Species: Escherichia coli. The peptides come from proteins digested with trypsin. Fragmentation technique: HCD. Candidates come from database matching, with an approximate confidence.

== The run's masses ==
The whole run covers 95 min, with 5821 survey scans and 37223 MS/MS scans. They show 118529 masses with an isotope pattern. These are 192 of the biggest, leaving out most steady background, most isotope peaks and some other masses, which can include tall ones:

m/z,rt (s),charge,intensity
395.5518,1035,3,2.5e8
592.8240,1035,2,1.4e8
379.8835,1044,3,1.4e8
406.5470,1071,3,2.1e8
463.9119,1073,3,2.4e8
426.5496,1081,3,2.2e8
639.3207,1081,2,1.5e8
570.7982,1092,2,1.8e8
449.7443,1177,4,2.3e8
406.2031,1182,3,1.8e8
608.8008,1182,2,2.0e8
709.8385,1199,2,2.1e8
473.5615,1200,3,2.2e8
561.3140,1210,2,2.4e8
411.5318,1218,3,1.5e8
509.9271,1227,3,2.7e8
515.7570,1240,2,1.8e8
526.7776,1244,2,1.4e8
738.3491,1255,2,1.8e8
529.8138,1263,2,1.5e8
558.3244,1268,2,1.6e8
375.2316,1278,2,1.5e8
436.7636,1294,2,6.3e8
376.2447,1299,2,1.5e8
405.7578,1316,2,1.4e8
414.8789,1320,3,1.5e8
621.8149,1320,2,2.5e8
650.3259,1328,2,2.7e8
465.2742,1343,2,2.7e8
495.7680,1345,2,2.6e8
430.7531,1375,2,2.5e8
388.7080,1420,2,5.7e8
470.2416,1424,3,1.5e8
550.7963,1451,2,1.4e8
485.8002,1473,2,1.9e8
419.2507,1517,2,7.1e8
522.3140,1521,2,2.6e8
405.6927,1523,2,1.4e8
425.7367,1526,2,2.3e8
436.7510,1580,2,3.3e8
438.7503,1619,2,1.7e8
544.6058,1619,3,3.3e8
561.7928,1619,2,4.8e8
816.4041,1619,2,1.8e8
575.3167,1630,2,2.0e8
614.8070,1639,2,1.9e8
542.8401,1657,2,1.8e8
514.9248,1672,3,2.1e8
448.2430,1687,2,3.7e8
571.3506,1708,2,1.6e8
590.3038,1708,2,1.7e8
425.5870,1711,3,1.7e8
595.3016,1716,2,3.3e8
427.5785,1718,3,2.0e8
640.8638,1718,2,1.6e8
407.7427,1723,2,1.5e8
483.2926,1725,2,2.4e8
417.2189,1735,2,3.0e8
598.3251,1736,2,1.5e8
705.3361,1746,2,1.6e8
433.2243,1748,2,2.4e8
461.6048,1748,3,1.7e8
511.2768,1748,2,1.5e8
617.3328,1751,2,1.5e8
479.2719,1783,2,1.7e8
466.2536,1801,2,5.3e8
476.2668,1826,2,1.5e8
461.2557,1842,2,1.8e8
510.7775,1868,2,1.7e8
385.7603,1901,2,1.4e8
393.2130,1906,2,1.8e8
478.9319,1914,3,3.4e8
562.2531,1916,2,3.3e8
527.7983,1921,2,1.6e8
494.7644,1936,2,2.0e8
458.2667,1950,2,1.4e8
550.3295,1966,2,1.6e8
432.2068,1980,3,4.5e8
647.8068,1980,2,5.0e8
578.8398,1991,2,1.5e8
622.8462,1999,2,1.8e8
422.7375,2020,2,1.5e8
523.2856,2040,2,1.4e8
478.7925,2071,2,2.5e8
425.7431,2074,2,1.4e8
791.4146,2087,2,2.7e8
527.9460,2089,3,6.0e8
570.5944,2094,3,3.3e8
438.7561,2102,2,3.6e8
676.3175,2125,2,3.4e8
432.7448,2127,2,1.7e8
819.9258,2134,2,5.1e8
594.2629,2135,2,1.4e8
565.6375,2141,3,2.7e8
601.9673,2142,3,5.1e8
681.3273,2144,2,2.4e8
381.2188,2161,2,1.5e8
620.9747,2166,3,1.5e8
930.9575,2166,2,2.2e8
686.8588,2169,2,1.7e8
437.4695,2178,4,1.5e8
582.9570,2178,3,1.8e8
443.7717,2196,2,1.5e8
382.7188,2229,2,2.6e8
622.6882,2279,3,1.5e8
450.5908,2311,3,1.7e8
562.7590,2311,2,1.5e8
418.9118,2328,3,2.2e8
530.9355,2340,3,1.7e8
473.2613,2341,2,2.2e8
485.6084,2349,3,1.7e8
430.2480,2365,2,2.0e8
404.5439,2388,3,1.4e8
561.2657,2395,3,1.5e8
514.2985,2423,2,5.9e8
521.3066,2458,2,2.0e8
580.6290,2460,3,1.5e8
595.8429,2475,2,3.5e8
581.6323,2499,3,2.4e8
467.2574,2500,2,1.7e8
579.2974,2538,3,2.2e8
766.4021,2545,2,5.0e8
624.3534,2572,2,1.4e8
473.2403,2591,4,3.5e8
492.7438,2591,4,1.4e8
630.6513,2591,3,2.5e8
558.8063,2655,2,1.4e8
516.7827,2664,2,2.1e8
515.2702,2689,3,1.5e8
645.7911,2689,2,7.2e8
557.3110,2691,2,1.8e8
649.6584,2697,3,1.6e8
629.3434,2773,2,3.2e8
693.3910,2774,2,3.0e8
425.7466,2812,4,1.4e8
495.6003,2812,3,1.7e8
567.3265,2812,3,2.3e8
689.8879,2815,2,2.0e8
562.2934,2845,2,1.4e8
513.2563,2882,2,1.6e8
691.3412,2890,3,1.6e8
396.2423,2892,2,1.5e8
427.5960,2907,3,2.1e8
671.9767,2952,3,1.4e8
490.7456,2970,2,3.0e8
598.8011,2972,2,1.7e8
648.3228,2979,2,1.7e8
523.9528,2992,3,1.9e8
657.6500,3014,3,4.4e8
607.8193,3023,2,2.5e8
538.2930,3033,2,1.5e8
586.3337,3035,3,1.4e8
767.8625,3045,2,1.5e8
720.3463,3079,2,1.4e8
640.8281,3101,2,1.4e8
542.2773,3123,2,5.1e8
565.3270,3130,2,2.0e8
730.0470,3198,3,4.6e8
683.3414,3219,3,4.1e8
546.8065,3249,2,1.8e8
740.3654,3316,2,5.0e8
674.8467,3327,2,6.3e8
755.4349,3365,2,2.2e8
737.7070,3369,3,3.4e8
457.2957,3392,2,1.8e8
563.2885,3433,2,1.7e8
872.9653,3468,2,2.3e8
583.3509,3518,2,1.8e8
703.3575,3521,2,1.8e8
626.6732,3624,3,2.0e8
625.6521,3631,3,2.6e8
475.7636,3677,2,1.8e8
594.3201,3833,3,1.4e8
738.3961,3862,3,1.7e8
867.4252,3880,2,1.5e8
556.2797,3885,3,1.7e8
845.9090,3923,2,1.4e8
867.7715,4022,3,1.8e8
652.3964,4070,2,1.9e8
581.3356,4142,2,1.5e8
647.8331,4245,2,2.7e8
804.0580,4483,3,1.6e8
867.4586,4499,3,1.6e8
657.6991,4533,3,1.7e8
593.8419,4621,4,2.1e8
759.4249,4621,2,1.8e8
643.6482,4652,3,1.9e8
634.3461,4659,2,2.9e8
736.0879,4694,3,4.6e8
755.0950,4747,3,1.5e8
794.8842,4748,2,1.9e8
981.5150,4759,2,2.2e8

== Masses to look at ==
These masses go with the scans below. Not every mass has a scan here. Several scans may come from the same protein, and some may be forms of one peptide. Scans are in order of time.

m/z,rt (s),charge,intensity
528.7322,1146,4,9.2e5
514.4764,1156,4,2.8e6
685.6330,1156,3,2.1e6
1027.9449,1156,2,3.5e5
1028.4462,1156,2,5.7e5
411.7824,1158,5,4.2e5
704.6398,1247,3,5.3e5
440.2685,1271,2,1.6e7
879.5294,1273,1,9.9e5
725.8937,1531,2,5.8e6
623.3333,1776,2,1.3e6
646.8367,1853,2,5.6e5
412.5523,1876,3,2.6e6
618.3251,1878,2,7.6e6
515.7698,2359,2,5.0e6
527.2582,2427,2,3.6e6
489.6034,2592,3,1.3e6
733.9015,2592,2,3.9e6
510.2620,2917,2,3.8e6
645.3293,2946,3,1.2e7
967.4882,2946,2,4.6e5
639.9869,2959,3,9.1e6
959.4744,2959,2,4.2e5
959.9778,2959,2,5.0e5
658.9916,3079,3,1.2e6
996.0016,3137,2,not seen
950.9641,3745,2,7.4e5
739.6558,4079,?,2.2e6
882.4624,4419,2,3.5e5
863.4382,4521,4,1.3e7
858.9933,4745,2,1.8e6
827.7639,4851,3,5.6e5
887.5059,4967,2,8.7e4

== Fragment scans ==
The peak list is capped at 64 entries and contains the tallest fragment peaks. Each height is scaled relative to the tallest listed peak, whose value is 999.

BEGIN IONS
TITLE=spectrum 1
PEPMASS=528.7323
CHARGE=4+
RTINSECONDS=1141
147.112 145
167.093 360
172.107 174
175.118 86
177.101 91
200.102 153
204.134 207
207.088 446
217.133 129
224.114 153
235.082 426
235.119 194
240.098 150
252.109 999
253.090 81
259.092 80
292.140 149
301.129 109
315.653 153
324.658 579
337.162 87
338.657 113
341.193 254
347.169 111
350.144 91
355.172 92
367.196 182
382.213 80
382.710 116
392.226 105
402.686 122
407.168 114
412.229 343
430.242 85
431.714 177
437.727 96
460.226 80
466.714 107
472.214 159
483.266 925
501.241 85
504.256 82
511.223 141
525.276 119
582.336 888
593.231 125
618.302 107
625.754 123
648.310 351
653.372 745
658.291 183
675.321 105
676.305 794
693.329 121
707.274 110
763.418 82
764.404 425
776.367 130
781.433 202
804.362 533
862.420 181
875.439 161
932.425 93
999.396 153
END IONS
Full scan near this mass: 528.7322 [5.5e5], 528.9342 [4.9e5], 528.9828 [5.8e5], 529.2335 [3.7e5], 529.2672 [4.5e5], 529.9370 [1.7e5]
Proposed sequence: HNPDENHPH(+57.02)DPFNHYGK, 35%; alternatively HNPDENH(+57.02)PHDPFNHYGK, 30%; alternatively HNPDENHPHD(+57.02)PFNHYGK, 5%
The doubt is over which residue is modified.
Protein: N-acetyl-alpha-D-glucosaminyl-diphospho-ditrans,octacis-undecaprenol 4-epimerase (gnu, Q8X7P7), if the peptide is right
Identified fragments (first sequence): 147.112 is y1 | 204.134 is y2 | 224.114 is a2 | 235.082 is b2-NH3 | 252.109 is b2 | 367.196 is y3 | 407.168 is internal PH(+57.02)D | 431.714 is y7²⁺ | 504.256 is y4 | 593.231 is b5 | 618.302 is y5 | 625.754 is b10²⁺ | 707.274 is b6 | 862.420 is y7

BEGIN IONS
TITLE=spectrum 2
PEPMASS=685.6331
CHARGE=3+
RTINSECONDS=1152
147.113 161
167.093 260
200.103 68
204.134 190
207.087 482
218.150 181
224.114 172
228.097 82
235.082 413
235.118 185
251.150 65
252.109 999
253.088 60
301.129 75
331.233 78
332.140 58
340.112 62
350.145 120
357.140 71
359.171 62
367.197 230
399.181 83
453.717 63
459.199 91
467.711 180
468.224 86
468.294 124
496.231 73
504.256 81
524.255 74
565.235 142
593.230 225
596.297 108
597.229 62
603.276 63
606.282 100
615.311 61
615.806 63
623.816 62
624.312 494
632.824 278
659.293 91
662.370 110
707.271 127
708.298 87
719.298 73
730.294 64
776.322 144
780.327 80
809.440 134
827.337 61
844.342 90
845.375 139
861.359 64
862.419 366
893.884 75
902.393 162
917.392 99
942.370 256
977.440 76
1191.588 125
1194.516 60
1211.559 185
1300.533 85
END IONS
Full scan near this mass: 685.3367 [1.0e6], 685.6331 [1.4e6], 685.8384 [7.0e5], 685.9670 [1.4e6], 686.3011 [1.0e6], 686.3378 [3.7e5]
Proposed sequence: HNPDENHPHDPFNHYGK, 99%
Protein: N-acetyl-alpha-D-glucosaminyl-diphospho-ditrans,octacis-undecaprenol 4-epimerase (gnu, Q8X7P7)
Identified fragments: 147.113 is y1 | 204.134 is y2 | 224.114 is a2 | 235.082 is b2-NH3 | 235.118 is internal HP | 252.109 is b2 | 301.129 is internal HY | 350.145 is internal PHD | 359.171 is internal PFN | 367.197 is y3 | 496.231 is internal PFNH | 504.256 is y4 | 565.235 is a5 | 593.230 is b5 | 606.282 is y10²⁺ | 659.293 is internal PFNHY | 707.271 is b6 | 719.298 is b12²⁺ | 776.322 is b13²⁺ | 862.419 is y7 | 893.884 is y15-NH3²⁺ | 902.393 is y15²⁺ | 977.440 is y8 | 1211.559 is y10

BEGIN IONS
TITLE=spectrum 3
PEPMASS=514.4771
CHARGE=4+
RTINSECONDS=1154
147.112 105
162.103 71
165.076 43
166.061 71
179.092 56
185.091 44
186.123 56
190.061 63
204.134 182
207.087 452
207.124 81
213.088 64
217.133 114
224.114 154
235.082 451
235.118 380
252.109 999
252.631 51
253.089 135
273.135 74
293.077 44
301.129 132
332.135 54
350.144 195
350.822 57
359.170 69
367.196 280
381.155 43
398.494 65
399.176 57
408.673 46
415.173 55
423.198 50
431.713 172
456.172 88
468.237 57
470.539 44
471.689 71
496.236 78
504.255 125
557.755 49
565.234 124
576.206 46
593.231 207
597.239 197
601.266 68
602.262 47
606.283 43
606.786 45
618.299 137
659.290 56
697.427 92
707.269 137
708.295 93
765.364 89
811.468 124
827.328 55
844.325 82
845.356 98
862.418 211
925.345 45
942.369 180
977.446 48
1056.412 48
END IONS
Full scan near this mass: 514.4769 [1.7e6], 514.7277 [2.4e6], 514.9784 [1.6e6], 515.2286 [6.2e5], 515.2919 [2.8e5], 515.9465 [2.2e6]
The same neutral mass as scan 2, in a different charge state and at about the same time. Shared peaks include scan 2's b6, y1, y2, y3, y4, y7, y8 and y10²⁺.
Proposed sequence: HNPDENHPHDPFNHYGK, 99%
Protein: N-acetyl-alpha-D-glucosaminyl-diphospho-ditrans,octacis-undecaprenol 4-epimerase (gnu, Q8X7P7)
Identified fragments: 147.112 is y1 | 185.091 is internal PD-CO | 186.123 is y2-H2O | 204.134 is y2 | 207.124 is internal HP-CO | 213.088 is internal PD | 224.114 is a2 | 235.082 is b2-NH3 | 235.118 is internal HP | 252.109 is b2 | 252.631 is y4²⁺ | 273.135 is internal HY-CO | 301.129 is internal HY | 332.135 is b3-NH3 | 350.144 is internal PHD | 359.170 is internal PFN | 367.196 is y3 | 398.494 is b10³⁺ | 399.176 is internal FNH | 415.173 is internal NHY | 423.198 is y7-NH3²⁺ | 431.713 is y7²⁺ | 456.172 is internal NPDE | 504.255 is y4 | 557.755 is y9²⁺ | 565.234 is a5 | 576.206 is b5-NH3 | 593.231 is b5 | 597.239 is b10²⁺ | 601.266 is y5-NH3 | 606.283 is y10²⁺ | 606.786 is y10²⁺ isotope | 618.299 is y5 | 659.290 is internal PFNHY | 707.269 is b6 | 765.364 is y6 | 844.325 is b7 | 845.356 is y14-NH3²⁺ | 862.418 is y7 | 977.446 is y8

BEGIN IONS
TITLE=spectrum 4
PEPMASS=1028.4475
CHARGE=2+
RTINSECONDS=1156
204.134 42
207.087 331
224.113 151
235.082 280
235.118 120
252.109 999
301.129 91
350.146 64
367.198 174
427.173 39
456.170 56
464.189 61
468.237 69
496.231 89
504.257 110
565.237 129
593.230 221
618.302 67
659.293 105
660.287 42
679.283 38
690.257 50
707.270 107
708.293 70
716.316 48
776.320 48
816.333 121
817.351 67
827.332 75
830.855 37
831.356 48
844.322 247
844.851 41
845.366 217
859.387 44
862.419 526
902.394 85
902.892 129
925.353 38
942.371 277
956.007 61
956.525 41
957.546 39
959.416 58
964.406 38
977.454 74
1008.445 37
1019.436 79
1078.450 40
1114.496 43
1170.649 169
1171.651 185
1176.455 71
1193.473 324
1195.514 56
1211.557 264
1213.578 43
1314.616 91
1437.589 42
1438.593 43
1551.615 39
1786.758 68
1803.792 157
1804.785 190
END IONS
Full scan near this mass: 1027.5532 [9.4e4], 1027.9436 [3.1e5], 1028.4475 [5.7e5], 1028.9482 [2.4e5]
Proposed sequence: HNPDENHPHDPFNHYGK with an M+1 precursor, 99%
Protein: N-acetyl-alpha-D-glucosaminyl-diphospho-ditrans,octacis-undecaprenol 4-epimerase (gnu, Q8X7P7)
Identified fragments: 204.134 is y2 | 224.113 is a2 | 235.082 is b2-NH3 | 235.118 is internal HP | 252.109 is b2 | 301.129 is internal HY | 350.146 is internal PHD | 367.198 is y3 | 456.170 is internal NPDE | 464.189 is b4 | 496.231 is internal PFNH | 504.257 is y4 | 565.237 is a5 | 593.230 is b5 | 618.302 is y5 | 659.293 is internal PFNHY | 707.270 is b6 | 716.316 is internal PFNHYG | 776.320 is b13²⁺ | 816.333 is a7 | 844.322 is b7 | 844.851 is b14²⁺ | 862.419 is y7 | 902.394 is y15²⁺ | 902.892 is y15²⁺ isotope | 959.416 is y16²⁺ | 977.454 is y8 | 1019.436 is p-NH3²⁺ | 1078.450 is b9 | 1114.496 is y9 | 1176.455 is b10-NH3 | 1193.473 is b10 | 1211.557 is y10 | 1437.589 is b12 | 1438.593 is b12 isotope | 1786.758 is y15-NH3 | 1803.792 is y15 | 1804.785 is y15 isotope

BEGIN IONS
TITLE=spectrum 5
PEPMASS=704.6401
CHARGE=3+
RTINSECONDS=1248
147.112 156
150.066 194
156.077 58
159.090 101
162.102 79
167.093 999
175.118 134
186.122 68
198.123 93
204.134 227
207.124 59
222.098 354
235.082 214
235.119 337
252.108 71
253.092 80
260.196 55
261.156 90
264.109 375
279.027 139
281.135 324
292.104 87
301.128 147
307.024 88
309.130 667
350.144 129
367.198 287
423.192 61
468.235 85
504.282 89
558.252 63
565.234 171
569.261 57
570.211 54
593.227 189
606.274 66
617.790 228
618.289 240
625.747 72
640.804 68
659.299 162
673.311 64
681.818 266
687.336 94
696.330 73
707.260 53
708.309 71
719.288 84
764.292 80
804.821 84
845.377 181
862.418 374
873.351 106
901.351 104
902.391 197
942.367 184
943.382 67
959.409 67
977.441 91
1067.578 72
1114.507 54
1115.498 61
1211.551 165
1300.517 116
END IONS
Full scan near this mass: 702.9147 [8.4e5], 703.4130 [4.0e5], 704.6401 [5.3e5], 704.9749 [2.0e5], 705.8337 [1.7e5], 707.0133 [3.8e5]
Relative to scan 3, the neutral mass is about 57.02 Da heavier. Recurring here: scan 3's y1, y2, y3, y5, y7, y8 and y10²⁺. Shifted by that mass, divided by the ion's charge: that scan's b2 to 309.130, b6 to 764.292, b7 to 901.351, b10²⁺ to 625.747.
Proposed sequence: H(+57.02)NPDENHPHDPFNHYGK, 65%; alternatively (+57.02)-HNPDENHPHDPFNHYGK, 25%
The doubt is over which residue is modified.
Protein: N-acetyl-alpha-D-glucosaminyl-diphospho-ditrans,octacis-undecaprenol 4-epimerase (gnu, Q8X7P7)
Identified fragments (first sequence): 147.112 is y1 | 167.093 is a1 | 186.122 is y2-H2O | 204.134 is y2 | 207.124 is internal HP-CO | 235.119 is internal HP | 252.108 is internal NH | 253.092 is internal HD | 281.135 is a2 | 292.104 is b2-NH3 | 301.128 is internal HY | 309.130 is b2 | 350.144 is internal PHD | 367.198 is y3 | 423.192 is y7-NH3²⁺ | 593.227 is internal PDENH | 606.274 is y10²⁺ | 618.289 is y5 | 625.747 is b10²⁺ | 708.309 is internal PHDPFN | 764.292 is b6 | 804.821 is b13²⁺ | 845.377 is y7-NH3 | 862.418 is y7 | 873.351 is b14²⁺ | 901.351 is b7 | 902.391 is y15²⁺ | 959.409 is y16²⁺ | 977.441 is y8 | 1114.507 is y9 | 1211.551 is y10

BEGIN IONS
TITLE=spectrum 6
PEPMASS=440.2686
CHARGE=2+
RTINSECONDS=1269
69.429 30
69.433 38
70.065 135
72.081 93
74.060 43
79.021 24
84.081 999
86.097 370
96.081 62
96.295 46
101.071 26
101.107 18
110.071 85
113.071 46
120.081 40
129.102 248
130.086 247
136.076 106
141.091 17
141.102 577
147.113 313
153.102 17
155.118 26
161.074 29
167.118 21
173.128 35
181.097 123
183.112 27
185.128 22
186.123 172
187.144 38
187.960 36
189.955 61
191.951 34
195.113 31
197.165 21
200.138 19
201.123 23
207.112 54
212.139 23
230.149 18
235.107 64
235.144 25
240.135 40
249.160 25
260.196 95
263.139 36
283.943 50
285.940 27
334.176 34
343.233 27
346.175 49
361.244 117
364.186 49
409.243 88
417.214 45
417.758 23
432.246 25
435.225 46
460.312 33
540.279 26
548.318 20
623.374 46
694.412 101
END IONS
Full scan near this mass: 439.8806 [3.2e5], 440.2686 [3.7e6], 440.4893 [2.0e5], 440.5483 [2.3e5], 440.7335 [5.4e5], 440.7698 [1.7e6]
Proposed sequence: (+57.02)-KAYVTLK, 85%; alternatively K(+57.02)AYVTLK, 5%
The doubt is over which residue is modified.
Protein: Large ribosomal subunit protein uL23 (rplW, P0ADZ2)
Identified fragments (first sequence): 72.081 is Imm-V | 74.060 is Imm-T | 84.081 is Imm-K-NH3 | 86.097 is Imm-L/I | 101.107 is Imm-K | 129.102 is y1-H2O | 130.086 is y1-NH3 | 136.076 is Imm-Y | 147.113 is y1 | 186.123 is b1 | 240.135 is b2-NH3 | 260.196 is y2 | 334.176 is internal AYV | 343.233 is y3-H2O | 346.175 is internal YVT-H2O | 361.244 is y3 | 364.186 is internal YVT | 435.225 is internal AYVT | 460.312 is y4 | 623.374 is y5 | 694.412 is y6

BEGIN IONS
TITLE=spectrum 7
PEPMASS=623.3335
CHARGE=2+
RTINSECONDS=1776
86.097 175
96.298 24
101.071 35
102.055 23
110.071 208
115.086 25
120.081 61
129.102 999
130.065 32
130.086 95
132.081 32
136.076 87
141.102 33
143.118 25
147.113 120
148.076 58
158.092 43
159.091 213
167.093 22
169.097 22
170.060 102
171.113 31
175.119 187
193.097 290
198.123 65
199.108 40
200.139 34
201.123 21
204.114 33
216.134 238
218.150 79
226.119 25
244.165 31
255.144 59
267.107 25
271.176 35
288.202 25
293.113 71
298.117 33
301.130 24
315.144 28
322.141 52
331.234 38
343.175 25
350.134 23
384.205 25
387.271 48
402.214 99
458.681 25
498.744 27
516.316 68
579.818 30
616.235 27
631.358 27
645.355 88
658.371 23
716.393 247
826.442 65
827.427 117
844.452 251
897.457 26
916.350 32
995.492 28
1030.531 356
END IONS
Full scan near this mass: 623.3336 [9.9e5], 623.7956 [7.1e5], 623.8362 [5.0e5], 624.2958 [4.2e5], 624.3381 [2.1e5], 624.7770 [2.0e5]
Proposed sequence: SKWQAEEVLR, 99%
Protein: N-acetyl-alpha-D-glucosaminyl-diphospho-ditrans,octacis-undecaprenol 4-epimerase (gnu, Q8X7P7)
Identified fragments: 86.097 is Imm-L/I | 101.071 is Imm-Q | 102.055 is Imm-E | 158.092 is y1-NH3 | 159.091 is Imm-W | 175.119 is y1 | 198.123 is b2-H2O | 199.108 is b2-NH3 | 216.134 is b2 | 271.176 is y2-NH3 | 288.202 is y2 | 315.144 is internal WQ | 384.205 is b3-H2O | 387.271 is y3 | 402.214 is b3 | 516.316 is y4 | 579.818 is y9²⁺ | 645.355 is y5 | 716.393 is y6 | 826.442 is y7-H2O | 827.427 is y7-NH3 | 844.452 is y7 | 1030.531 is y8

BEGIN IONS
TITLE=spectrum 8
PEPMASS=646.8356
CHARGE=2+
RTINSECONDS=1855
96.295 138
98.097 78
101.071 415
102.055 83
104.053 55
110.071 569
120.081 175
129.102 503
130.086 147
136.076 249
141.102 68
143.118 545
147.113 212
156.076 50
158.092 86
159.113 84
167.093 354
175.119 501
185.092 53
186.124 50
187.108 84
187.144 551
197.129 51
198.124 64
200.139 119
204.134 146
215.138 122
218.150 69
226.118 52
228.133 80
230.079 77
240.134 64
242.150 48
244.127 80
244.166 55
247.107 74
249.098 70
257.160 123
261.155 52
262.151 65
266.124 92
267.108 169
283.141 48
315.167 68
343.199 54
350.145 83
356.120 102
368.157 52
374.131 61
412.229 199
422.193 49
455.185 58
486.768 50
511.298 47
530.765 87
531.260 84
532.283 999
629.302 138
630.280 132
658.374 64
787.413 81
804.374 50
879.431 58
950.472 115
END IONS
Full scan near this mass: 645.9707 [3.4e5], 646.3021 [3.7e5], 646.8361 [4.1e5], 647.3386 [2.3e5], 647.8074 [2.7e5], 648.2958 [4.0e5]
Proposed sequence: TLQYEFVH(+57.02)AK, 90%
Protein: N-acetyl-alpha-D-glucosaminyl-diphospho-ditrans,octacis-undecaprenol 4-epimerase (gnu, Q8X7P7)
Identified fragments: 101.071 is Imm-Q | 102.055 is Imm-E | 110.071 is Imm-H | 120.081 is Imm-F | 129.102 is y1-H2O | 130.086 is y1-NH3 | 136.076 is Imm-Y | 147.113 is y1 | 187.144 is a2 | 197.129 is b2-H2O | 200.139 is y2-H2O | 215.138 is b2 | 218.150 is y2 | 343.199 is b3 | 412.229 is y3 | 511.298 is y4 | 530.765 is y8-H2O²⁺ | 531.260 is y8-NH3²⁺ | 658.374 is y5 | 787.413 is y6 | 950.472 is y7

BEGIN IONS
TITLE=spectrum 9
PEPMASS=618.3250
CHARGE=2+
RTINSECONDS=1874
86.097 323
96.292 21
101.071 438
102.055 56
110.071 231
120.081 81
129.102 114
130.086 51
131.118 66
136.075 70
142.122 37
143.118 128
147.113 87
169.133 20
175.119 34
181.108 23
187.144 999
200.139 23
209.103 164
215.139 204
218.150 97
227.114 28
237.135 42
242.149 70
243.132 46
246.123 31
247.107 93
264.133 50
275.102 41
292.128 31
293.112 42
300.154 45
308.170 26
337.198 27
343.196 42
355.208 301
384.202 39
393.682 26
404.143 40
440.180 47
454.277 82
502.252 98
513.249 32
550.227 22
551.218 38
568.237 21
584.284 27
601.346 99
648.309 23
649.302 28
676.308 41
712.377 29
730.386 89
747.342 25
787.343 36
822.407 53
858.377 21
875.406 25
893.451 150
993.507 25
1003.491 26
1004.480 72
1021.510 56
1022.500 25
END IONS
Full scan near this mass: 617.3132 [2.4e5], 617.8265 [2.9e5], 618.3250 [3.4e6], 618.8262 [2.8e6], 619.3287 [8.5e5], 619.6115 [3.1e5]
Against scan 8, the neutral mass is about 57.02 Da lighter. Recurring here: scan 8's b2, b3, y1 and y2. Moved by the same mass: that scan's y3 to 355.208, y4 to 454.277, y5 to 601.346, y6 to 730.386, y7 to 893.451.
Proposed sequence: TLQYEFVHAK, 99%
Protein: N-acetyl-alpha-D-glucosaminyl-diphospho-ditrans,octacis-undecaprenol 4-epimerase (gnu, Q8X7P7)
Identified fragments: 86.097 is Imm-L/I | 101.071 is Imm-Q | 102.055 is Imm-E | 110.071 is Imm-H | 120.081 is Imm-F | 129.102 is y1-H2O | 130.086 is y1-NH3 | 136.075 is Imm-Y | 147.113 is y1 | 181.108 is internal HA-CO | 187.144 is a2 | 200.139 is y2-H2O | 209.103 is internal HA | 215.139 is b2 | 218.150 is y2 | 237.135 is internal VH | 242.149 is internal LQ | 264.133 is internal QY-CO | 275.102 is internal YE-H2O | 292.128 is internal QY | 293.112 is internal YE | 308.170 is internal VHA | 337.198 is y3-H2O | 343.196 is b3 | 355.208 is y3 | 384.202 is internal FVH | 440.180 is internal YEF | 454.277 is y4 | 502.252 is y8-H2O²⁺ | 568.237 is internal QYEF | 601.346 is y5 | 712.377 is y6-H2O | 730.386 is y6 | 893.451 is y7 | 1003.491 is y8-H2O | 1004.480 is y8-NH3 | 1021.510 is y8

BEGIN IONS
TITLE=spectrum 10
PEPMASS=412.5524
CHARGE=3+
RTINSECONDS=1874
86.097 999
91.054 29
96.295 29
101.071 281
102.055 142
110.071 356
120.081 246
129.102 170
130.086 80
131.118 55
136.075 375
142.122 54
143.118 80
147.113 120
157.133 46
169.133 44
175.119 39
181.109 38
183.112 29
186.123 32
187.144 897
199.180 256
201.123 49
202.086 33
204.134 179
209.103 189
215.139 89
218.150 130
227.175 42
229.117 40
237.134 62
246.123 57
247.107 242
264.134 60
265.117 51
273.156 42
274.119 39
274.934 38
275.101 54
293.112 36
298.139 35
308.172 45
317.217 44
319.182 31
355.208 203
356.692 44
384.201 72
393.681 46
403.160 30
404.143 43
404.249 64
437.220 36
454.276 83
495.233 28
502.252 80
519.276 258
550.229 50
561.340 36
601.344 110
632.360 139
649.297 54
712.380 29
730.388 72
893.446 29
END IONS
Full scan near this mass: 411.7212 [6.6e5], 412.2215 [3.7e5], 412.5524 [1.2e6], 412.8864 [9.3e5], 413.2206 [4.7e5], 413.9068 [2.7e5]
The same neutral mass as scan 9, at another charge and at about the same time. The peaks in common include that scan's b2, y1, y2, y3, y4, y5, y6 and y7.
Proposed sequence: TLQYEFVHAK, 99%
Protein: N-acetyl-alpha-D-glucosaminyl-diphospho-ditrans,octacis-undecaprenol 4-epimerase (gnu, Q8X7P7)
Identified fragments: 86.097 is Imm-L/I | 101.071 is Imm-Q | 102.055 is Imm-E | 110.071 is Imm-H | 120.081 is Imm-F | 129.102 is y1-H2O | 130.086 is y1-NH3 | 136.075 is Imm-Y | 147.113 is y1 | 181.109 is internal HA-CO | 187.144 is a2 | 201.123 is y2-NH3 | 209.103 is internal HA | 215.139 is b2 | 218.150 is y2 | 237.134 is internal VH | 265.117 is internal YE-CO | 275.101 is internal YE-H2O | 293.112 is internal YE | 308.172 is internal VHA | 355.208 is y3 | 356.692 is y6-H2O²⁺ | 384.201 is internal FVH | 454.276 is y4 | 502.252 is y8-H2O²⁺ | 601.344 is y5 | 712.380 is y6-H2O | 730.388 is y6 | 893.446 is y7

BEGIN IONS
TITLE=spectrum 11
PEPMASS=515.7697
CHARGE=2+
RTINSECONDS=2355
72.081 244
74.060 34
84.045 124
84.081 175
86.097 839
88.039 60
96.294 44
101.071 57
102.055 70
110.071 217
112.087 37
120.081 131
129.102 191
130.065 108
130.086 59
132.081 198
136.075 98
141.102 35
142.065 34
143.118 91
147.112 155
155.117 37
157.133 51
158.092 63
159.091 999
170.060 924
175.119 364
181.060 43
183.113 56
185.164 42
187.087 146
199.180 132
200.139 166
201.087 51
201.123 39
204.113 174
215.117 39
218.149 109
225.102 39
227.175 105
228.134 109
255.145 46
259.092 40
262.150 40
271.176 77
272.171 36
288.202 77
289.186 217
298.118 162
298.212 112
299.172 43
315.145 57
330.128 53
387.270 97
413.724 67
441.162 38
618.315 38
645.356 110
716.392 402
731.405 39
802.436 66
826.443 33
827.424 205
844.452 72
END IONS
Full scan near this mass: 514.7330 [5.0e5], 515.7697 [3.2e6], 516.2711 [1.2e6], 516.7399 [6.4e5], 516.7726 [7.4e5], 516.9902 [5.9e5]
Relative to scan 7, the neutral mass is about 215.13 Da lighter. Shared peaks include scan 7's y1, y2, y3, y5, y6 and y7.
Proposed sequence: WQAEEVLR, 99%
Protein: N-acetyl-alpha-D-glucosaminyl-diphospho-ditrans,octacis-undecaprenol 4-epimerase (gnu, Q8X7P7)
Identified fragments: 72.081 is Imm-V | 84.045 is Imm-E-H2O | 86.097 is Imm-L/I | 101.071 is Imm-Q | 102.055 is Imm-E | 112.087 is Imm-R-NH3 | 158.092 is y1-NH3 | 159.091 is Imm-W | 175.119 is y1 | 201.087 is internal AE | 259.092 is internal EE | 271.176 is y2-NH3 | 288.202 is y2 | 298.118 is b2-NH3 | 315.145 is b2 | 330.128 is internal AEE | 387.270 is y3 | 413.724 is y7-H2O²⁺ | 645.356 is y5 | 716.392 is y6 | 826.443 is y7-H2O | 827.424 is y7-NH3 | 844.452 is y7
Likely interfering peptide: NLALNIESR (2+), giving 228.134 is b2 | 262.150 is y2 | 299.172 is b3 | 618.315 is y5 | 731.405 is y6 | 802.436 is y7

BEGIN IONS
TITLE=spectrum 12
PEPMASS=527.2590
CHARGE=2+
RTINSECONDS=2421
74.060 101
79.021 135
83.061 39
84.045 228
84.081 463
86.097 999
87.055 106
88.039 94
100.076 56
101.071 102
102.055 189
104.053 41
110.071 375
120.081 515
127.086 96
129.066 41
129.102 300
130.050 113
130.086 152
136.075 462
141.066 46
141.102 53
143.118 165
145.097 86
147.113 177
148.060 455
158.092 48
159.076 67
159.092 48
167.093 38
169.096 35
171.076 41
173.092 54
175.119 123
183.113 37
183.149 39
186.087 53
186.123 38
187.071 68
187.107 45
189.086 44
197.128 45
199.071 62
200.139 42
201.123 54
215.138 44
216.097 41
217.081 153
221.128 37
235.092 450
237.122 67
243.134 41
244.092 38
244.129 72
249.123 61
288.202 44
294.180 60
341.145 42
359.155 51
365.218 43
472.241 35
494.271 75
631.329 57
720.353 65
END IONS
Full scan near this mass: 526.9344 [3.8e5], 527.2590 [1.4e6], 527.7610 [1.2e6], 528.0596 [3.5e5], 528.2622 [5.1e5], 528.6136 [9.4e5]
Proposed sequence: KDDITFVSE, 99%
Protein: N-acetyl-alpha-D-glucosaminyl-diphospho-ditrans,octacis-undecaprenol 4-epimerase (gnu, Q8X7P7)
Identified fragments: 74.060 is Imm-T | 84.045 is Imm-E-H2O | 84.081 is Imm-K-NH3 | 86.097 is Imm-L/I | 88.039 is Imm-D | 102.055 is Imm-E | 120.081 is Imm-F | 130.050 is y1-H2O | 148.060 is y1 | 217.081 is y2-H2O | 235.092 is y2 | 244.129 is b2 | 341.145 is b3-H2O | 359.155 is b3 | 472.241 is b4 | 720.353 is b6

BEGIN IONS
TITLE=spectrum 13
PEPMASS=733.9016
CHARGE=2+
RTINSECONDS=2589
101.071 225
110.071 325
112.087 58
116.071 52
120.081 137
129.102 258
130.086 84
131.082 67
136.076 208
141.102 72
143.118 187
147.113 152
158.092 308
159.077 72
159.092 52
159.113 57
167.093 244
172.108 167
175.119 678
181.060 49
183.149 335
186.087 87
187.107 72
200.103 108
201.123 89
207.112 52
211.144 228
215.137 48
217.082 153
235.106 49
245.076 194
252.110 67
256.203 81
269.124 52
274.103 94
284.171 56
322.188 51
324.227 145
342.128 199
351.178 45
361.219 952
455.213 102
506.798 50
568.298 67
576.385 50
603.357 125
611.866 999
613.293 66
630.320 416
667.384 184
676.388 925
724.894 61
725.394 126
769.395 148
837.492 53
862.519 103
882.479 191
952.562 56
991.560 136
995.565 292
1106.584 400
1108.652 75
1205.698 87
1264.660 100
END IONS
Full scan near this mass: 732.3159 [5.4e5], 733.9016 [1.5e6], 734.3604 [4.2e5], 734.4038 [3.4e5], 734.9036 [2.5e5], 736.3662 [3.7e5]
Proposed sequence: DEPILLRPGDSVR, 99%
Protein: 5-oxoprolinase subunit B (pxpB, P0AAV5)
Identified fragments: 112.087 is Imm-R-NH3 | 158.092 is y1-NH3 | 159.113 is internal SV-CO | 175.119 is y1 | 183.149 is internal PI-CO | 187.107 is internal SV | 211.144 is internal PI | 217.082 is a2 | 245.076 is b2 | 324.227 is internal PIL | 342.128 is b3 | 361.219 is y3 | 455.213 is b4 | 506.798 is y9²⁺ | 568.298 is b5 | 603.357 is y11-NH3²⁺ | 611.866 is y11²⁺ | 613.293 is y6-NH3 | 630.320 is y6 | 667.384 is y12-H2O²⁺ | 676.388 is y12²⁺ | 724.894 is p-H2O²⁺ | 725.394 is p-NH3²⁺ | 769.395 is y7-NH3 | 882.479 is y8-NH3 | 991.560 is b9 | 995.565 is y9-NH3 | 1106.584 is b10 | 1108.652 is y10-NH3 | 1205.698 is y11-NH3

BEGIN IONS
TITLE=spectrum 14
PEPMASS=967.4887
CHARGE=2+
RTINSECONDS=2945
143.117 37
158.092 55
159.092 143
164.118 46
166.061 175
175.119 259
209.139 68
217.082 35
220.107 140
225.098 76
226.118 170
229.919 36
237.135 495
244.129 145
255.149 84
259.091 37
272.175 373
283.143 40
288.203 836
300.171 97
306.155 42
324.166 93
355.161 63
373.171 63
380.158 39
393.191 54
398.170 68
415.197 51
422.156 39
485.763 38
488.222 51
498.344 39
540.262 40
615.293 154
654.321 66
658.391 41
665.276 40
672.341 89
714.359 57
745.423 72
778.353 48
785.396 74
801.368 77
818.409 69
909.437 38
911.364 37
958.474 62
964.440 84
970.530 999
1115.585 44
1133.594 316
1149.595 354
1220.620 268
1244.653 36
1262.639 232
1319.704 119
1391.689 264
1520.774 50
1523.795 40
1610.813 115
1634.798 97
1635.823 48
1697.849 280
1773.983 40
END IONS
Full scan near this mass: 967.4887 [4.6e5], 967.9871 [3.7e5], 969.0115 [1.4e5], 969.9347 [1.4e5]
Proposed sequence: VHSSGFVAPYTLSQGLDR, 90%
Protein: N-acetyl-alpha-D-glucosaminyl-diphospho-ditrans,octacis-undecaprenol 4-epimerase (gnu, Q8X7P7)
Identified fragments: 158.092 is y1-NH3 | 175.119 is y1 | 209.139 is a2 | 237.135 is b2 | 306.155 is b3-H2O | 324.166 is b3 | 393.191 is b4-H2O | 615.293 is b6 | 714.359 is b7 | 785.396 is b8 | 909.437 is y17-NH3²⁺ | 958.474 is p-H2O²⁺ | 1149.595 is y10 | 1220.620 is y11 | 1319.704 is y12 | 1523.795 is y14 | 1610.813 is y15 | 1697.849 is y16

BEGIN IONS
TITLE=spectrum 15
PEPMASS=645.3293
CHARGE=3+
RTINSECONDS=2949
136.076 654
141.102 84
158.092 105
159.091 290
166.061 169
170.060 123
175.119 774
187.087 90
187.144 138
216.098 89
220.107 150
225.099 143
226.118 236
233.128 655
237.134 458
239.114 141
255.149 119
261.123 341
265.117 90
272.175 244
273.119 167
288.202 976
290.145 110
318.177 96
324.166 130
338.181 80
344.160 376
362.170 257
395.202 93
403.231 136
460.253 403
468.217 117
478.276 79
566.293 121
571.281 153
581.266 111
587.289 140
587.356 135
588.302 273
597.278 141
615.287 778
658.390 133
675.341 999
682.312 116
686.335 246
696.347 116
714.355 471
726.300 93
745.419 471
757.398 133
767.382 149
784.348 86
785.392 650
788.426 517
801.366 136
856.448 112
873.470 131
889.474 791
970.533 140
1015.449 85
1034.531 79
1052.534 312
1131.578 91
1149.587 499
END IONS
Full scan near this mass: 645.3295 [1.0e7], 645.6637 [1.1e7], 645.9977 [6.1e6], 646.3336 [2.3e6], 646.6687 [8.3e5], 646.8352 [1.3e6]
Same neutral mass as scan 14, at another charge and at about the same time. Shared peaks include that scan's b2, b3, b6, b7, b8, y1 and y10.
Proposed sequence: VHSSGFVAPYTLSQGLDR, 99%
Protein: N-acetyl-alpha-D-glucosaminyl-diphospho-ditrans,octacis-undecaprenol 4-epimerase (gnu, Q8X7P7)
Identified fragments: 136.076 is Imm-Y | 158.092 is y1-NH3 | 175.119 is y1 | 216.098 is internal SQ | 225.099 is internal HS | 233.128 is internal PY-CO | 237.134 is b2 | 261.123 is internal PY | 265.117 is internal YT | 273.119 is y2-NH3 | 290.145 is y2 | 324.166 is b3 | 344.160 is internal PYT-H2O | 362.170 is internal PYT | 403.231 is y3 | 460.253 is y4 | 468.217 is b5 | 566.293 is y10-H2O²⁺ | 571.281 is y5-NH3 | 587.289 is a6 | 597.278 is b6-H2O | 615.287 is b6 | 675.341 is y6 | 696.347 is b7-H2O | 714.355 is b7 | 757.398 is a8 | 767.382 is b8-H2O | 785.392 is b8 | 788.426 is y7 | 889.474 is y8 | 1034.531 is y9-H2O | 1052.534 is y9 | 1131.578 is y10-H2O | 1149.587 is y10

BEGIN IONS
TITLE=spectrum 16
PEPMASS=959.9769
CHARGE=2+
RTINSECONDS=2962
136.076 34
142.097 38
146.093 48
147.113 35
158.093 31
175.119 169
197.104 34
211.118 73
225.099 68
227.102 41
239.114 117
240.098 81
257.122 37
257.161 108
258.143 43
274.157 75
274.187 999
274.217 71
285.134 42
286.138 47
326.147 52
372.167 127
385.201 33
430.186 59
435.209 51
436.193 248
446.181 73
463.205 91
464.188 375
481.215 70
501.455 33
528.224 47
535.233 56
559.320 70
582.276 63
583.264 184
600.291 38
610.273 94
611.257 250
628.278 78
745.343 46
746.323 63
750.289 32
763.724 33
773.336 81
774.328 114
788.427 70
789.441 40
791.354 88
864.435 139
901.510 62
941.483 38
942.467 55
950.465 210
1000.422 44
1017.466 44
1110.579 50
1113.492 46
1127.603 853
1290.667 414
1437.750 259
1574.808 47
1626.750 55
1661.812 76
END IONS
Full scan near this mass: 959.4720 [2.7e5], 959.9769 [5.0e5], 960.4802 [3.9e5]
Proposed sequence: QQSHFYPEITQIGDVR with an M+1 precursor, 99%
Protein: N-acetyl-alpha-D-glucosaminyl-diphospho-ditrans,octacis-undecaprenol 4-epimerase (gnu, Q8X7P7)
Identified fragments: 136.076 is Imm-Y | 158.093 is y1-NH3 | 175.119 is y1 | 197.104 is internal SH-CO | 225.099 is internal SH | 227.102 is internal PE | 239.114 is b2-H2O | 240.098 is b2-NH3 | 257.122 is b2 | 257.161 is y2-NH3 | 274.187 is y2 | 285.134 is internal HF | 286.138 is internal IGD | 326.147 is b3-H2O | 372.167 is internal SHF | 463.205 is b4-H2O | 464.188 is b4-NH3 | 481.215 is b4 | 535.233 is internal SHFY | 559.320 is y5 | 600.291 is a5 | 610.273 is b5-H2O | 611.257 is b5-NH3 | 628.278 is b5 | 773.336 is b6-H2O | 774.328 is b6-NH3 | 788.427 is y7 | 791.354 is b6 | 901.510 is y8 | 950.465 is p-H2O²⁺ | 1000.422 is b8-NH3 | 1110.579 is y10-NH3 | 1113.492 is b9-NH3 | 1127.603 is y10 | 1290.667 is y11 | 1437.750 is y12 | 1574.808 is y13 | 1626.750 is b14-H2O | 1661.812 is y14

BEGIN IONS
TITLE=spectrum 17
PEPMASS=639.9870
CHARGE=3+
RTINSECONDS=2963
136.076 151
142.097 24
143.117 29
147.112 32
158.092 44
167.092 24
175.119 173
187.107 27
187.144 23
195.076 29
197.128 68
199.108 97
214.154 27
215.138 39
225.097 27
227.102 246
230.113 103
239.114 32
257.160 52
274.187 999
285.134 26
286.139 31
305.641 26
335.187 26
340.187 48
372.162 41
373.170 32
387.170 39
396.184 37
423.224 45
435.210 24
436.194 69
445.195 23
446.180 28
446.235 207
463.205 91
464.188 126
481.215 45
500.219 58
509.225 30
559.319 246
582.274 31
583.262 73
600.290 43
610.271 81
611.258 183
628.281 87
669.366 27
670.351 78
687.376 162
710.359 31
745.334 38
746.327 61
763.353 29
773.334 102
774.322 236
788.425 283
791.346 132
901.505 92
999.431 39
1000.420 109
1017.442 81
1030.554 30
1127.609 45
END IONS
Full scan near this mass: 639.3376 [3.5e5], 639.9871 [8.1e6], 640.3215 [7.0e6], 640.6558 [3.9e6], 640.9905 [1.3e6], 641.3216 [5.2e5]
Proposed sequence: QQSHFYPEITQIGDVR, 99%
Protein: N-acetyl-alpha-D-glucosaminyl-diphospho-ditrans,octacis-undecaprenol 4-epimerase (gnu, Q8X7P7)
Identified fragments: 136.076 is Imm-Y | 158.092 is y1-NH3 | 175.119 is y1 | 187.144 is internal IT-CO | 197.128 is internal IT-H2O | 199.108 is internal PE-CO | 215.138 is internal IT | 225.097 is internal SH | 227.102 is internal PE | 230.113 is internal TQ | 239.114 is b2-H2O | 257.160 is y2-NH3 | 274.187 is y2 | 285.134 is internal HF | 286.139 is internal IGD | 305.641 is b5-H2O²⁺ | 335.187 is y6-H2O²⁺ | 340.187 is internal PEI | 387.170 is b6-H2O²⁺ | 436.194 is b7-NH3²⁺ | 446.235 is y4 | 463.205 is b4-H2O | 464.188 is b4-NH3 | 481.215 is b4 | 500.219 is b8-H2O²⁺ | 509.225 is b8²⁺ | 559.319 is y5 | 600.290 is a5 | 610.271 is b5-H2O | 611.258 is b5-NH3 | 628.281 is b5 | 669.366 is y6-H2O | 670.351 is y6-NH3 | 687.376 is y6 | 710.359 is y12-H2O²⁺ | 763.353 is a6 | 773.334 is b6-H2O | 774.322 is b6-NH3 | 788.425 is y7 | 791.346 is b6 | 901.505 is y8 | 999.431 is b8-H2O | 1000.420 is b8-NH3 | 1017.442 is b8 | 1030.554 is y9 | 1127.609 is y10

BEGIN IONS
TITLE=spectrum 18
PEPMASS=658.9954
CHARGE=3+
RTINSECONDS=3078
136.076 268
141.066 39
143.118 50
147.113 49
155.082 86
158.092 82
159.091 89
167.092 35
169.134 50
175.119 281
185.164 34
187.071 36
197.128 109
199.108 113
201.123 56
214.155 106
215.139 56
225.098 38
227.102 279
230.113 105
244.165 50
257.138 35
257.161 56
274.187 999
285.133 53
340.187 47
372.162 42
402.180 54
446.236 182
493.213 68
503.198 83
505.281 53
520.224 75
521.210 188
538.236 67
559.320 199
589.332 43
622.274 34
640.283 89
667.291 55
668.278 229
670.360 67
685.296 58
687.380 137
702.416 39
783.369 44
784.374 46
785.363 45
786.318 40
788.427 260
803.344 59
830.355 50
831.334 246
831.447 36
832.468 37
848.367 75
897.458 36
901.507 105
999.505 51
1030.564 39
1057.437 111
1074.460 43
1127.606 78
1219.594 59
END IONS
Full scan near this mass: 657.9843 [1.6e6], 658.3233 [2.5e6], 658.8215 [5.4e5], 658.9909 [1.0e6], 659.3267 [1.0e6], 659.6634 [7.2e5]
Proposed sequence: (+57.02)-QQSHFYPEITQIGDVR, 45%; alternatively QQSH(+57.02)FYPEITQIGDVR, 25%
The doubt is over which residue is modified.
Protein: N-acetyl-alpha-D-glucosaminyl-diphospho-ditrans,octacis-undecaprenol 4-epimerase (gnu, Q8X7P7), if the peptide is right
Identified fragments (first sequence): 136.076 is Imm-Y | 158.092 is a1 | 175.119 is y1 | 197.128 is internal IT-H2O | 199.108 is internal PE-CO | 215.139 is internal IT | 225.098 is internal SH | 227.102 is internal PE | 230.113 is internal TQ | 257.138 is internal HF-CO | 257.161 is y2-NH3 | 274.187 is y2 | 285.133 is internal HF | 340.187 is internal PEI | 446.236 is y4 | 520.224 is b4-H2O | 521.210 is b4-NH3 | 538.236 is b4 | 559.320 is y5 | 667.291 is b5-H2O | 668.278 is b5-NH3 | 670.360 is y6-NH3 | 685.296 is b5 | 687.380 is y6 | 785.363 is b13-NH3²⁺ | 788.427 is y7 | 830.355 is b6-H2O | 831.334 is b6-NH3 | 848.367 is b6 | 901.507 is y8 | 1030.564 is y9 | 1057.437 is b8-NH3 | 1074.460 is b8 | 1127.606 is y10

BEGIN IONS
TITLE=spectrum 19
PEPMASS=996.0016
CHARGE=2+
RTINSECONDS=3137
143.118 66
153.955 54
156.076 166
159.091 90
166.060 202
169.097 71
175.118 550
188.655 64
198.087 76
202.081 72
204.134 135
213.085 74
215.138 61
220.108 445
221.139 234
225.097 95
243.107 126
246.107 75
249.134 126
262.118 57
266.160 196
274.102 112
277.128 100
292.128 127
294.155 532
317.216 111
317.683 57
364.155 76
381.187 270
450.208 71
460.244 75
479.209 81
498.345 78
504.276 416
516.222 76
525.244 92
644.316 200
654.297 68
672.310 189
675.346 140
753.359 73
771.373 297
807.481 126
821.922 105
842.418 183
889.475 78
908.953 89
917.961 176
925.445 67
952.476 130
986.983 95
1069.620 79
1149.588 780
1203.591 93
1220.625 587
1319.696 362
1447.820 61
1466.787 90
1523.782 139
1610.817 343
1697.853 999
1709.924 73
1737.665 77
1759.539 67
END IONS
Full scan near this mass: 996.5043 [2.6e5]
Against scan 15, the neutral mass is about 57.02 Da heavier. The peaks in common include scan 15's y1, y4, y6, y8 and y10. Shifted by that mass: scan 15's b2 to 294.155, b3 to 381.187, b5 to 525.244, b6 to 672.310, b7 to 771.373.
Proposed sequence: (+57.02)-VHSSGFVAPYTLSQGLDR, 70%; alternatively VH(+57.02)SSGFVAPYTLSQGLDR, 10%
The doubt is over which residue is modified.
Protein: N-acetyl-alpha-D-glucosaminyl-diphospho-ditrans,octacis-undecaprenol 4-epimerase (gnu, Q8X7P7), if the peptide is right
Identified fragments (first sequence): 169.097 is internal AP | 175.118 is y1 | 215.138 is internal TL | 225.097 is internal HS | 266.160 is a2 | 292.128 is internal SGF | 294.155 is b2 | 381.187 is b3 | 450.208 is b4-H2O | 460.244 is y4 | 525.244 is b5 | 644.316 is a6 | 654.297 is b6-H2O | 672.310 is b6 | 675.346 is y6 | 753.359 is b7-H2O | 771.373 is b7 | 842.418 is b8 | 889.475 is y8 | 908.953 is b17²⁺ | 917.961 is y17²⁺ | 986.983 is p-H2O²⁺ | 1149.588 is y10 | 1203.591 is b11 | 1220.625 is y11 | 1319.696 is y12 | 1466.787 is y13 | 1523.782 is y14 | 1610.817 is y15 | 1697.853 is y16

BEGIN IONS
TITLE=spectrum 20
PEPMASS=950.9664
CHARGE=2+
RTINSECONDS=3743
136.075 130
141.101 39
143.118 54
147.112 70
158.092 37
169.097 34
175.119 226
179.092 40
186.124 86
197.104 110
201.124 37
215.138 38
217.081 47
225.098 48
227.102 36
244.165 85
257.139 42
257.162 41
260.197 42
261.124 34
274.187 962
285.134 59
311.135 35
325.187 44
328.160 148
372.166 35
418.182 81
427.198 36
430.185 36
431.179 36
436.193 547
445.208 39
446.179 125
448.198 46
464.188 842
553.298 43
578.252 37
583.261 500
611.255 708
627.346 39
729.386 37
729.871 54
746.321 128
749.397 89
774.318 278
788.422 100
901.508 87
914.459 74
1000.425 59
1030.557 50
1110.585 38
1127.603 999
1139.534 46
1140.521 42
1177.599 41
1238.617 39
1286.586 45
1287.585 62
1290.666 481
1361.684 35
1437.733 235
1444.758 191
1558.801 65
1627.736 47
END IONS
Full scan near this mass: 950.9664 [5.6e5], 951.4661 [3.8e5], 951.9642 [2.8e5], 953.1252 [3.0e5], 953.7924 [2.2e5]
Against scan 17, this peptide measures about 17.02 Da lighter. Recurring here: that scan's y1, y2, y7, y8, y9 and y10. Moved by the same mass: scan 17's b4 to 464.188, b5 to 611.255, b6 to 774.318.
Proposed sequence: (-17.03)-QQSHFYPEITQIGDVR, 99%
Protein: N-acetyl-alpha-D-glucosaminyl-diphospho-ditrans,octacis-undecaprenol 4-epimerase (gnu, Q8X7P7)
Identified fragments: 136.075 is Imm-Y | 158.092 is y1-NH3 | 175.119 is y1 | 197.104 is internal SH-CO | 215.138 is internal IT | 225.098 is internal SH | 227.102 is internal PE | 257.139 is internal HF-CO | 257.162 is y2-NH3 | 261.124 is internal YP | 274.187 is y2 | 285.134 is internal HF | 372.166 is internal SHF | 436.193 is a4 | 446.179 is b4-H2O | 448.198 is internal HFY | 464.188 is b4 | 583.261 is a5 | 611.255 is b5 | 746.321 is a6 | 774.318 is b6 | 788.422 is y7 | 901.508 is y8 | 1030.557 is y9 | 1110.585 is y10-NH3 | 1127.603 is y10 | 1290.666 is y11 | 1437.733 is y12 | 1627.736 is b14

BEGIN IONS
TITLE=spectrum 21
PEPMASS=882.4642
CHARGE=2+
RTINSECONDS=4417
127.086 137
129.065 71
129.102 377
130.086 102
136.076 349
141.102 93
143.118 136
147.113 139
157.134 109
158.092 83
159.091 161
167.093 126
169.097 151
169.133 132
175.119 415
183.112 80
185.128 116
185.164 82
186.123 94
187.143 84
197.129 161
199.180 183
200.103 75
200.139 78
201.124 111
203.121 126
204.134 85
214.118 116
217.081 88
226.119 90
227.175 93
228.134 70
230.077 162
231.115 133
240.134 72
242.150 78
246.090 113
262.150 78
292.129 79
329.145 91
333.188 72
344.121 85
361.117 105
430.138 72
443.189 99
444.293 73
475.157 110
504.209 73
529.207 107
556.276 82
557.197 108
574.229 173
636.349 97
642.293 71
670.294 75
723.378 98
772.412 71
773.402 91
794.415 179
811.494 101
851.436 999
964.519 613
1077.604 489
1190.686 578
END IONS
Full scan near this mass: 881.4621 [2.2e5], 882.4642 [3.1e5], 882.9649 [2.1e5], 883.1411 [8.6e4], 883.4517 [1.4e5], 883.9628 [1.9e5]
Proposed sequence: MNDNVLLIGASGFVGTR, 90%
Protein: N-acetyl-alpha-D-glucosaminyl-diphospho-ditrans,octacis-undecaprenol 4-epimerase (gnu, Q8X7P7)
Identified fragments: 129.065 is internal GA | 158.092 is y1-NH3 | 175.119 is y1 | 186.123 is internal NV-CO | 199.180 is internal LL-CO | 214.118 is internal NV | 227.175 is internal LL | 230.077 is internal ND | 242.150 is internal IGA | 246.090 is b2 | 292.129 is internal SGF | 329.145 is internal DNV | 333.188 is y3 | 344.121 is internal NDN | 361.117 is b3 | 443.189 is internal NDNV | 475.157 is b4 | 557.197 is b5-NH3 | 574.229 is b5 | 636.349 is y6 | 723.378 is y7 | 794.415 is y8 | 851.436 is y9 | 964.519 is y10 | 1077.604 is y11 | 1190.686 is y12

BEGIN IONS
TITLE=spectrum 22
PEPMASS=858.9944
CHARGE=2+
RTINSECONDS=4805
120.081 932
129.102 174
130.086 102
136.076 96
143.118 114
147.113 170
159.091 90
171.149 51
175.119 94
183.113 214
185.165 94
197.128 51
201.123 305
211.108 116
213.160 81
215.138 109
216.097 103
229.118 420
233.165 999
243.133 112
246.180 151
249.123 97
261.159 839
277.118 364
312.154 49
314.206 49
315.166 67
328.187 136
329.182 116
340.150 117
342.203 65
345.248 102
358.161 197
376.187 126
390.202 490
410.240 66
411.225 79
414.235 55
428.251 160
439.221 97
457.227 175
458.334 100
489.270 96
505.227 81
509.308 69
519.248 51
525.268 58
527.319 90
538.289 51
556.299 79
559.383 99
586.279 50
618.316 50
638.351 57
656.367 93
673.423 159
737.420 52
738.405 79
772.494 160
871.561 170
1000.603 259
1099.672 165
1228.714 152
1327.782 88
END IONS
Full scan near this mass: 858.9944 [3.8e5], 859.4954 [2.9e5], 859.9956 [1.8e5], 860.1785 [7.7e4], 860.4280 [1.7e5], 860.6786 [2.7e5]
Proposed sequence: LFEVEVEVVNTLVVK, 99%
Protein: Large ribosomal subunit protein uL23 (rplW, P0ADZ2)
Identified fragments: 120.081 is Imm-F | 129.102 is y1-H2O | 130.086 is y1-NH3 | 147.113 is y1 | 185.165 is internal LV-CO | 197.128 is internal TL-H2O | 201.123 is internal EV-CO | 211.108 is internal EV-H2O | 213.160 is internal LV | 215.138 is internal TL | 216.097 is internal NT | 229.118 is internal EV | 233.165 is a2 | 246.180 is y2 | 249.123 is internal FE-CO | 261.159 is b2 | 277.118 is internal FE | 314.206 is internal TLV | 315.166 is internal VNT | 328.187 is internal VEV | 329.182 is internal NTL | 340.150 is internal EVE-H2O | 345.248 is y3 | 358.161 is internal EVE | 376.187 is internal FEV | 390.202 is b3 | 414.235 is internal VVNT | 428.251 is internal VNTL | 457.227 is internal EVEV | 458.334 is y4 | 489.270 is b4 | 505.227 is internal FEVE | 559.383 is y5 | 618.316 is b5 | 673.423 is y6 | 772.494 is y7 | 871.561 is y8 | 1000.603 is y9 | 1099.672 is y10 | 1228.714 is y11 | 1327.782 is y12

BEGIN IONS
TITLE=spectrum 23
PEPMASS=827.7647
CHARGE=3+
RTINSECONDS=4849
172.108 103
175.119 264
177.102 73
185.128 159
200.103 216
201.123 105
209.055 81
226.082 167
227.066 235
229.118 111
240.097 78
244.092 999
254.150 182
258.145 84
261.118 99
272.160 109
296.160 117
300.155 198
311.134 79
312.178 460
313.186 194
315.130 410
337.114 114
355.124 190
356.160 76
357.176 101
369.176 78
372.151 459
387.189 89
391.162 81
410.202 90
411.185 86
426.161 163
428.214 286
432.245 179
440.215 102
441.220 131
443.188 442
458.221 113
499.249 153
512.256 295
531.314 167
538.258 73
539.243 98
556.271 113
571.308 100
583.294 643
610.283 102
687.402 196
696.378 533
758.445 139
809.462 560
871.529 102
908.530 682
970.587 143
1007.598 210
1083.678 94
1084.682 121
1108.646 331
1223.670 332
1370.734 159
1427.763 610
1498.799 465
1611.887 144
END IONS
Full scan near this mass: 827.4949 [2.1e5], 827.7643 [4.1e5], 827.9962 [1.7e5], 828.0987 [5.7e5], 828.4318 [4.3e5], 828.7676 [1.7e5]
Proposed sequence: DQQALDQALAGFDTVVLLAAEHR, 99%
Protein: N-acetyl-alpha-D-glucosaminyl-diphospho-ditrans,octacis-undecaprenol 4-epimerase (gnu, Q8X7P7)
Identified fragments: 172.108 is internal QA-CO | 175.119 is y1 | 185.128 is internal AL | 200.103 is internal QA | 201.123 is internal TV | 226.082 is b2-H2O | 227.066 is b2-NH3 | 229.118 is internal LD | 244.092 is b2 | 300.155 is internal ALD | 312.178 is y2 | 313.186 is internal QAL | 315.130 is internal DQA | 355.124 is b3-NH3 | 357.176 is internal LDQ | 372.151 is b3 | 391.162 is internal AGFD | 426.161 is b4-NH3 | 428.214 is internal QALD | 441.220 is y3 | 443.188 is b4 | 512.256 is y4 | 538.258 is b5-H2O | 539.243 is b5-NH3 | 556.271 is b5 | 583.294 is y5 | 696.378 is y6 | 809.462 is y7 | 908.530 is y8 | 1007.598 is y9 | 1108.646 is y10 | 1223.670 is y11 | 1370.734 is y12 | 1427.763 is y13 | 1498.799 is y14 | 1611.887 is y15
Likely interfering peptide: ASLADIIVLAGVVGVEK (2+), giving 272.160 is b3 | 432.245 is y4 | 458.221 is b5 | 531.314 is y5 | 571.308 is b6 | 687.402 is y7 | 758.445 is y8 | 871.529 is y9 | 970.587 is y10 | 1083.678 is y11

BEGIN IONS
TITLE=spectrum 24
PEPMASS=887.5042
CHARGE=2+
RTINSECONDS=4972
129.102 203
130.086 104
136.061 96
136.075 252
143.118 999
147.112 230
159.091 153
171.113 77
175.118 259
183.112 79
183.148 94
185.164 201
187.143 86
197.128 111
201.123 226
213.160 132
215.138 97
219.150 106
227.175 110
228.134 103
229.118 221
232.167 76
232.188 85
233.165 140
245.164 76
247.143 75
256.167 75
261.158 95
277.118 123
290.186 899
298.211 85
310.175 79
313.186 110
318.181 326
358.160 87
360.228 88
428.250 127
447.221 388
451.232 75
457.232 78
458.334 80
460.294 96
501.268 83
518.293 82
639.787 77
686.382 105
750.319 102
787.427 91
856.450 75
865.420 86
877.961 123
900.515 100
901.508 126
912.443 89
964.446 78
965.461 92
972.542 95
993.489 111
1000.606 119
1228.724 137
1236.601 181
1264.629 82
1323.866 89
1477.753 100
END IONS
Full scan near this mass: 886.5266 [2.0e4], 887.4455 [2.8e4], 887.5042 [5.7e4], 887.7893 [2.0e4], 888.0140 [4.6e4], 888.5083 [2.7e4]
Against scan 22, this peptide measures about 57.02 Da heavier. Shared peaks include that scan's y1, y4, y9 and y11. Shifted by that mass: that scan's b2 to 318.181, b3 to 447.221.
Proposed sequence: (+57.02)-LFEVEVEVVNTLVVK, 90%
Protein: Large ribosomal subunit protein uL23 (rplW, P0ADZ2)
Identified fragments: 129.102 is y1-H2O | 130.086 is y1-NH3 | 143.118 is a1 | 147.112 is y1 | 171.113 is b1 | 290.186 is a2 | 313.186 is internal VVN | 318.181 is b2 | 358.160 is internal EVE | 428.250 is internal VNTL | 447.221 is b3 | 457.232 is internal EVEV | 458.334 is y4 | 1000.606 is y9 | 1228.724 is y11

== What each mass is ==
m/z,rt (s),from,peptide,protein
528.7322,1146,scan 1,HNPDENHPH(+57.02)DPFNHYGK (only a guess),"gnu, if the peptide is right"
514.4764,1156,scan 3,HNPDENHPHDPFNHYGK,gnu
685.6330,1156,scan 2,HNPDENHPHDPFNHYGK,gnu
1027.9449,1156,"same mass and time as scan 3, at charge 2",HNPDENHPHDPFNHYGK,gnu
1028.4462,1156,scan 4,HNPDENHPHDPFNHYGK with an M+1 precursor,gnu
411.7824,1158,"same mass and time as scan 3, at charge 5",HNPDENHPHDPFNHYGK,gnu
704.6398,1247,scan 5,H(+57.02)NPDENHPHDPFNHYGK (site uncertain),gnu
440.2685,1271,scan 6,(+57.02)-KAYVTLK (site uncertain),rplW
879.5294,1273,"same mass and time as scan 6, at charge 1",(+57.02)-KAYVTLK (site uncertain),rplW
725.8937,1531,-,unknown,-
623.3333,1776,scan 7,SKWQAEEVLR,gnu
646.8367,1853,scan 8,TLQYEFVH(+57.02)AK,gnu
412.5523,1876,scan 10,TLQYEFVHAK,gnu
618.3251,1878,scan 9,TLQYEFVHAK,gnu
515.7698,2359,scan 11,WQAEEVLR,gnu
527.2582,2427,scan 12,KDDITFVSE,gnu
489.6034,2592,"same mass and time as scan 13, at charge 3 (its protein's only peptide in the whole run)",DEPILLRPGDSVR,pxpB (rests on one peptide)
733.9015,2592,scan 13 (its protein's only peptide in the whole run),DEPILLRPGDSVR,pxpB (rests on one peptide)
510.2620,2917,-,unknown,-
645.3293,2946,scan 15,VHSSGFVAPYTLSQGLDR,gnu
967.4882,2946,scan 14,VHSSGFVAPYTLSQGLDR,gnu
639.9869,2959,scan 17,QQSHFYPEITQIGDVR,gnu
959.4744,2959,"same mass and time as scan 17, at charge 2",QQSHFYPEITQIGDVR,gnu
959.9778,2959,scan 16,QQSHFYPEITQIGDVR with an M+1 precursor,gnu
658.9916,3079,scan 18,(+57.02)-QQSHFYPEITQIGDVR (only a guess),"gnu, if the peptide is right"
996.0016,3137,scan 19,(+57.02)-VHSSGFVAPYTLSQGLDR (uncertain),"gnu, if the peptide is right"
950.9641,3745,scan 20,(-17.03)-QQSHFYPEITQIGDVR,gnu
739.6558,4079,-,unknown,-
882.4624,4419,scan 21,MNDNVLLIGASGFVGTR,gnu
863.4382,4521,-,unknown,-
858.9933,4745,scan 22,LFEVEVEVVNTLVVK,rplW
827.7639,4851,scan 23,DQQALDQALAGFDTVVLLAAEHR,gnu
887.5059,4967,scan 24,(+57.02)-LFEVEVEVVNTLVVK,rplW

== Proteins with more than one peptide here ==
- Scans 2, 3, 4, 5, 7, 8, 9, 10, 11, 12, 14, 15, 16, 17, 20, 21 and 23: 9 peptides of N-acetyl-alpha-D-glucosaminyl-diphospho-ditrans,octacis-undecaprenol 4-epimerase (gnu, Q8X7P7). These scans cover residues 1-17, 34-72, 118-144 and 295-331 of its 331 residues. Scans 1, 18 and 19 may belong here too.
- Scans 6, 22 and 24: 2 peptides of Large ribosomal subunit protein uL23 (rplW, P0ADZ2). These scans cover residues 50-64 and 82-88 of its 100 residues.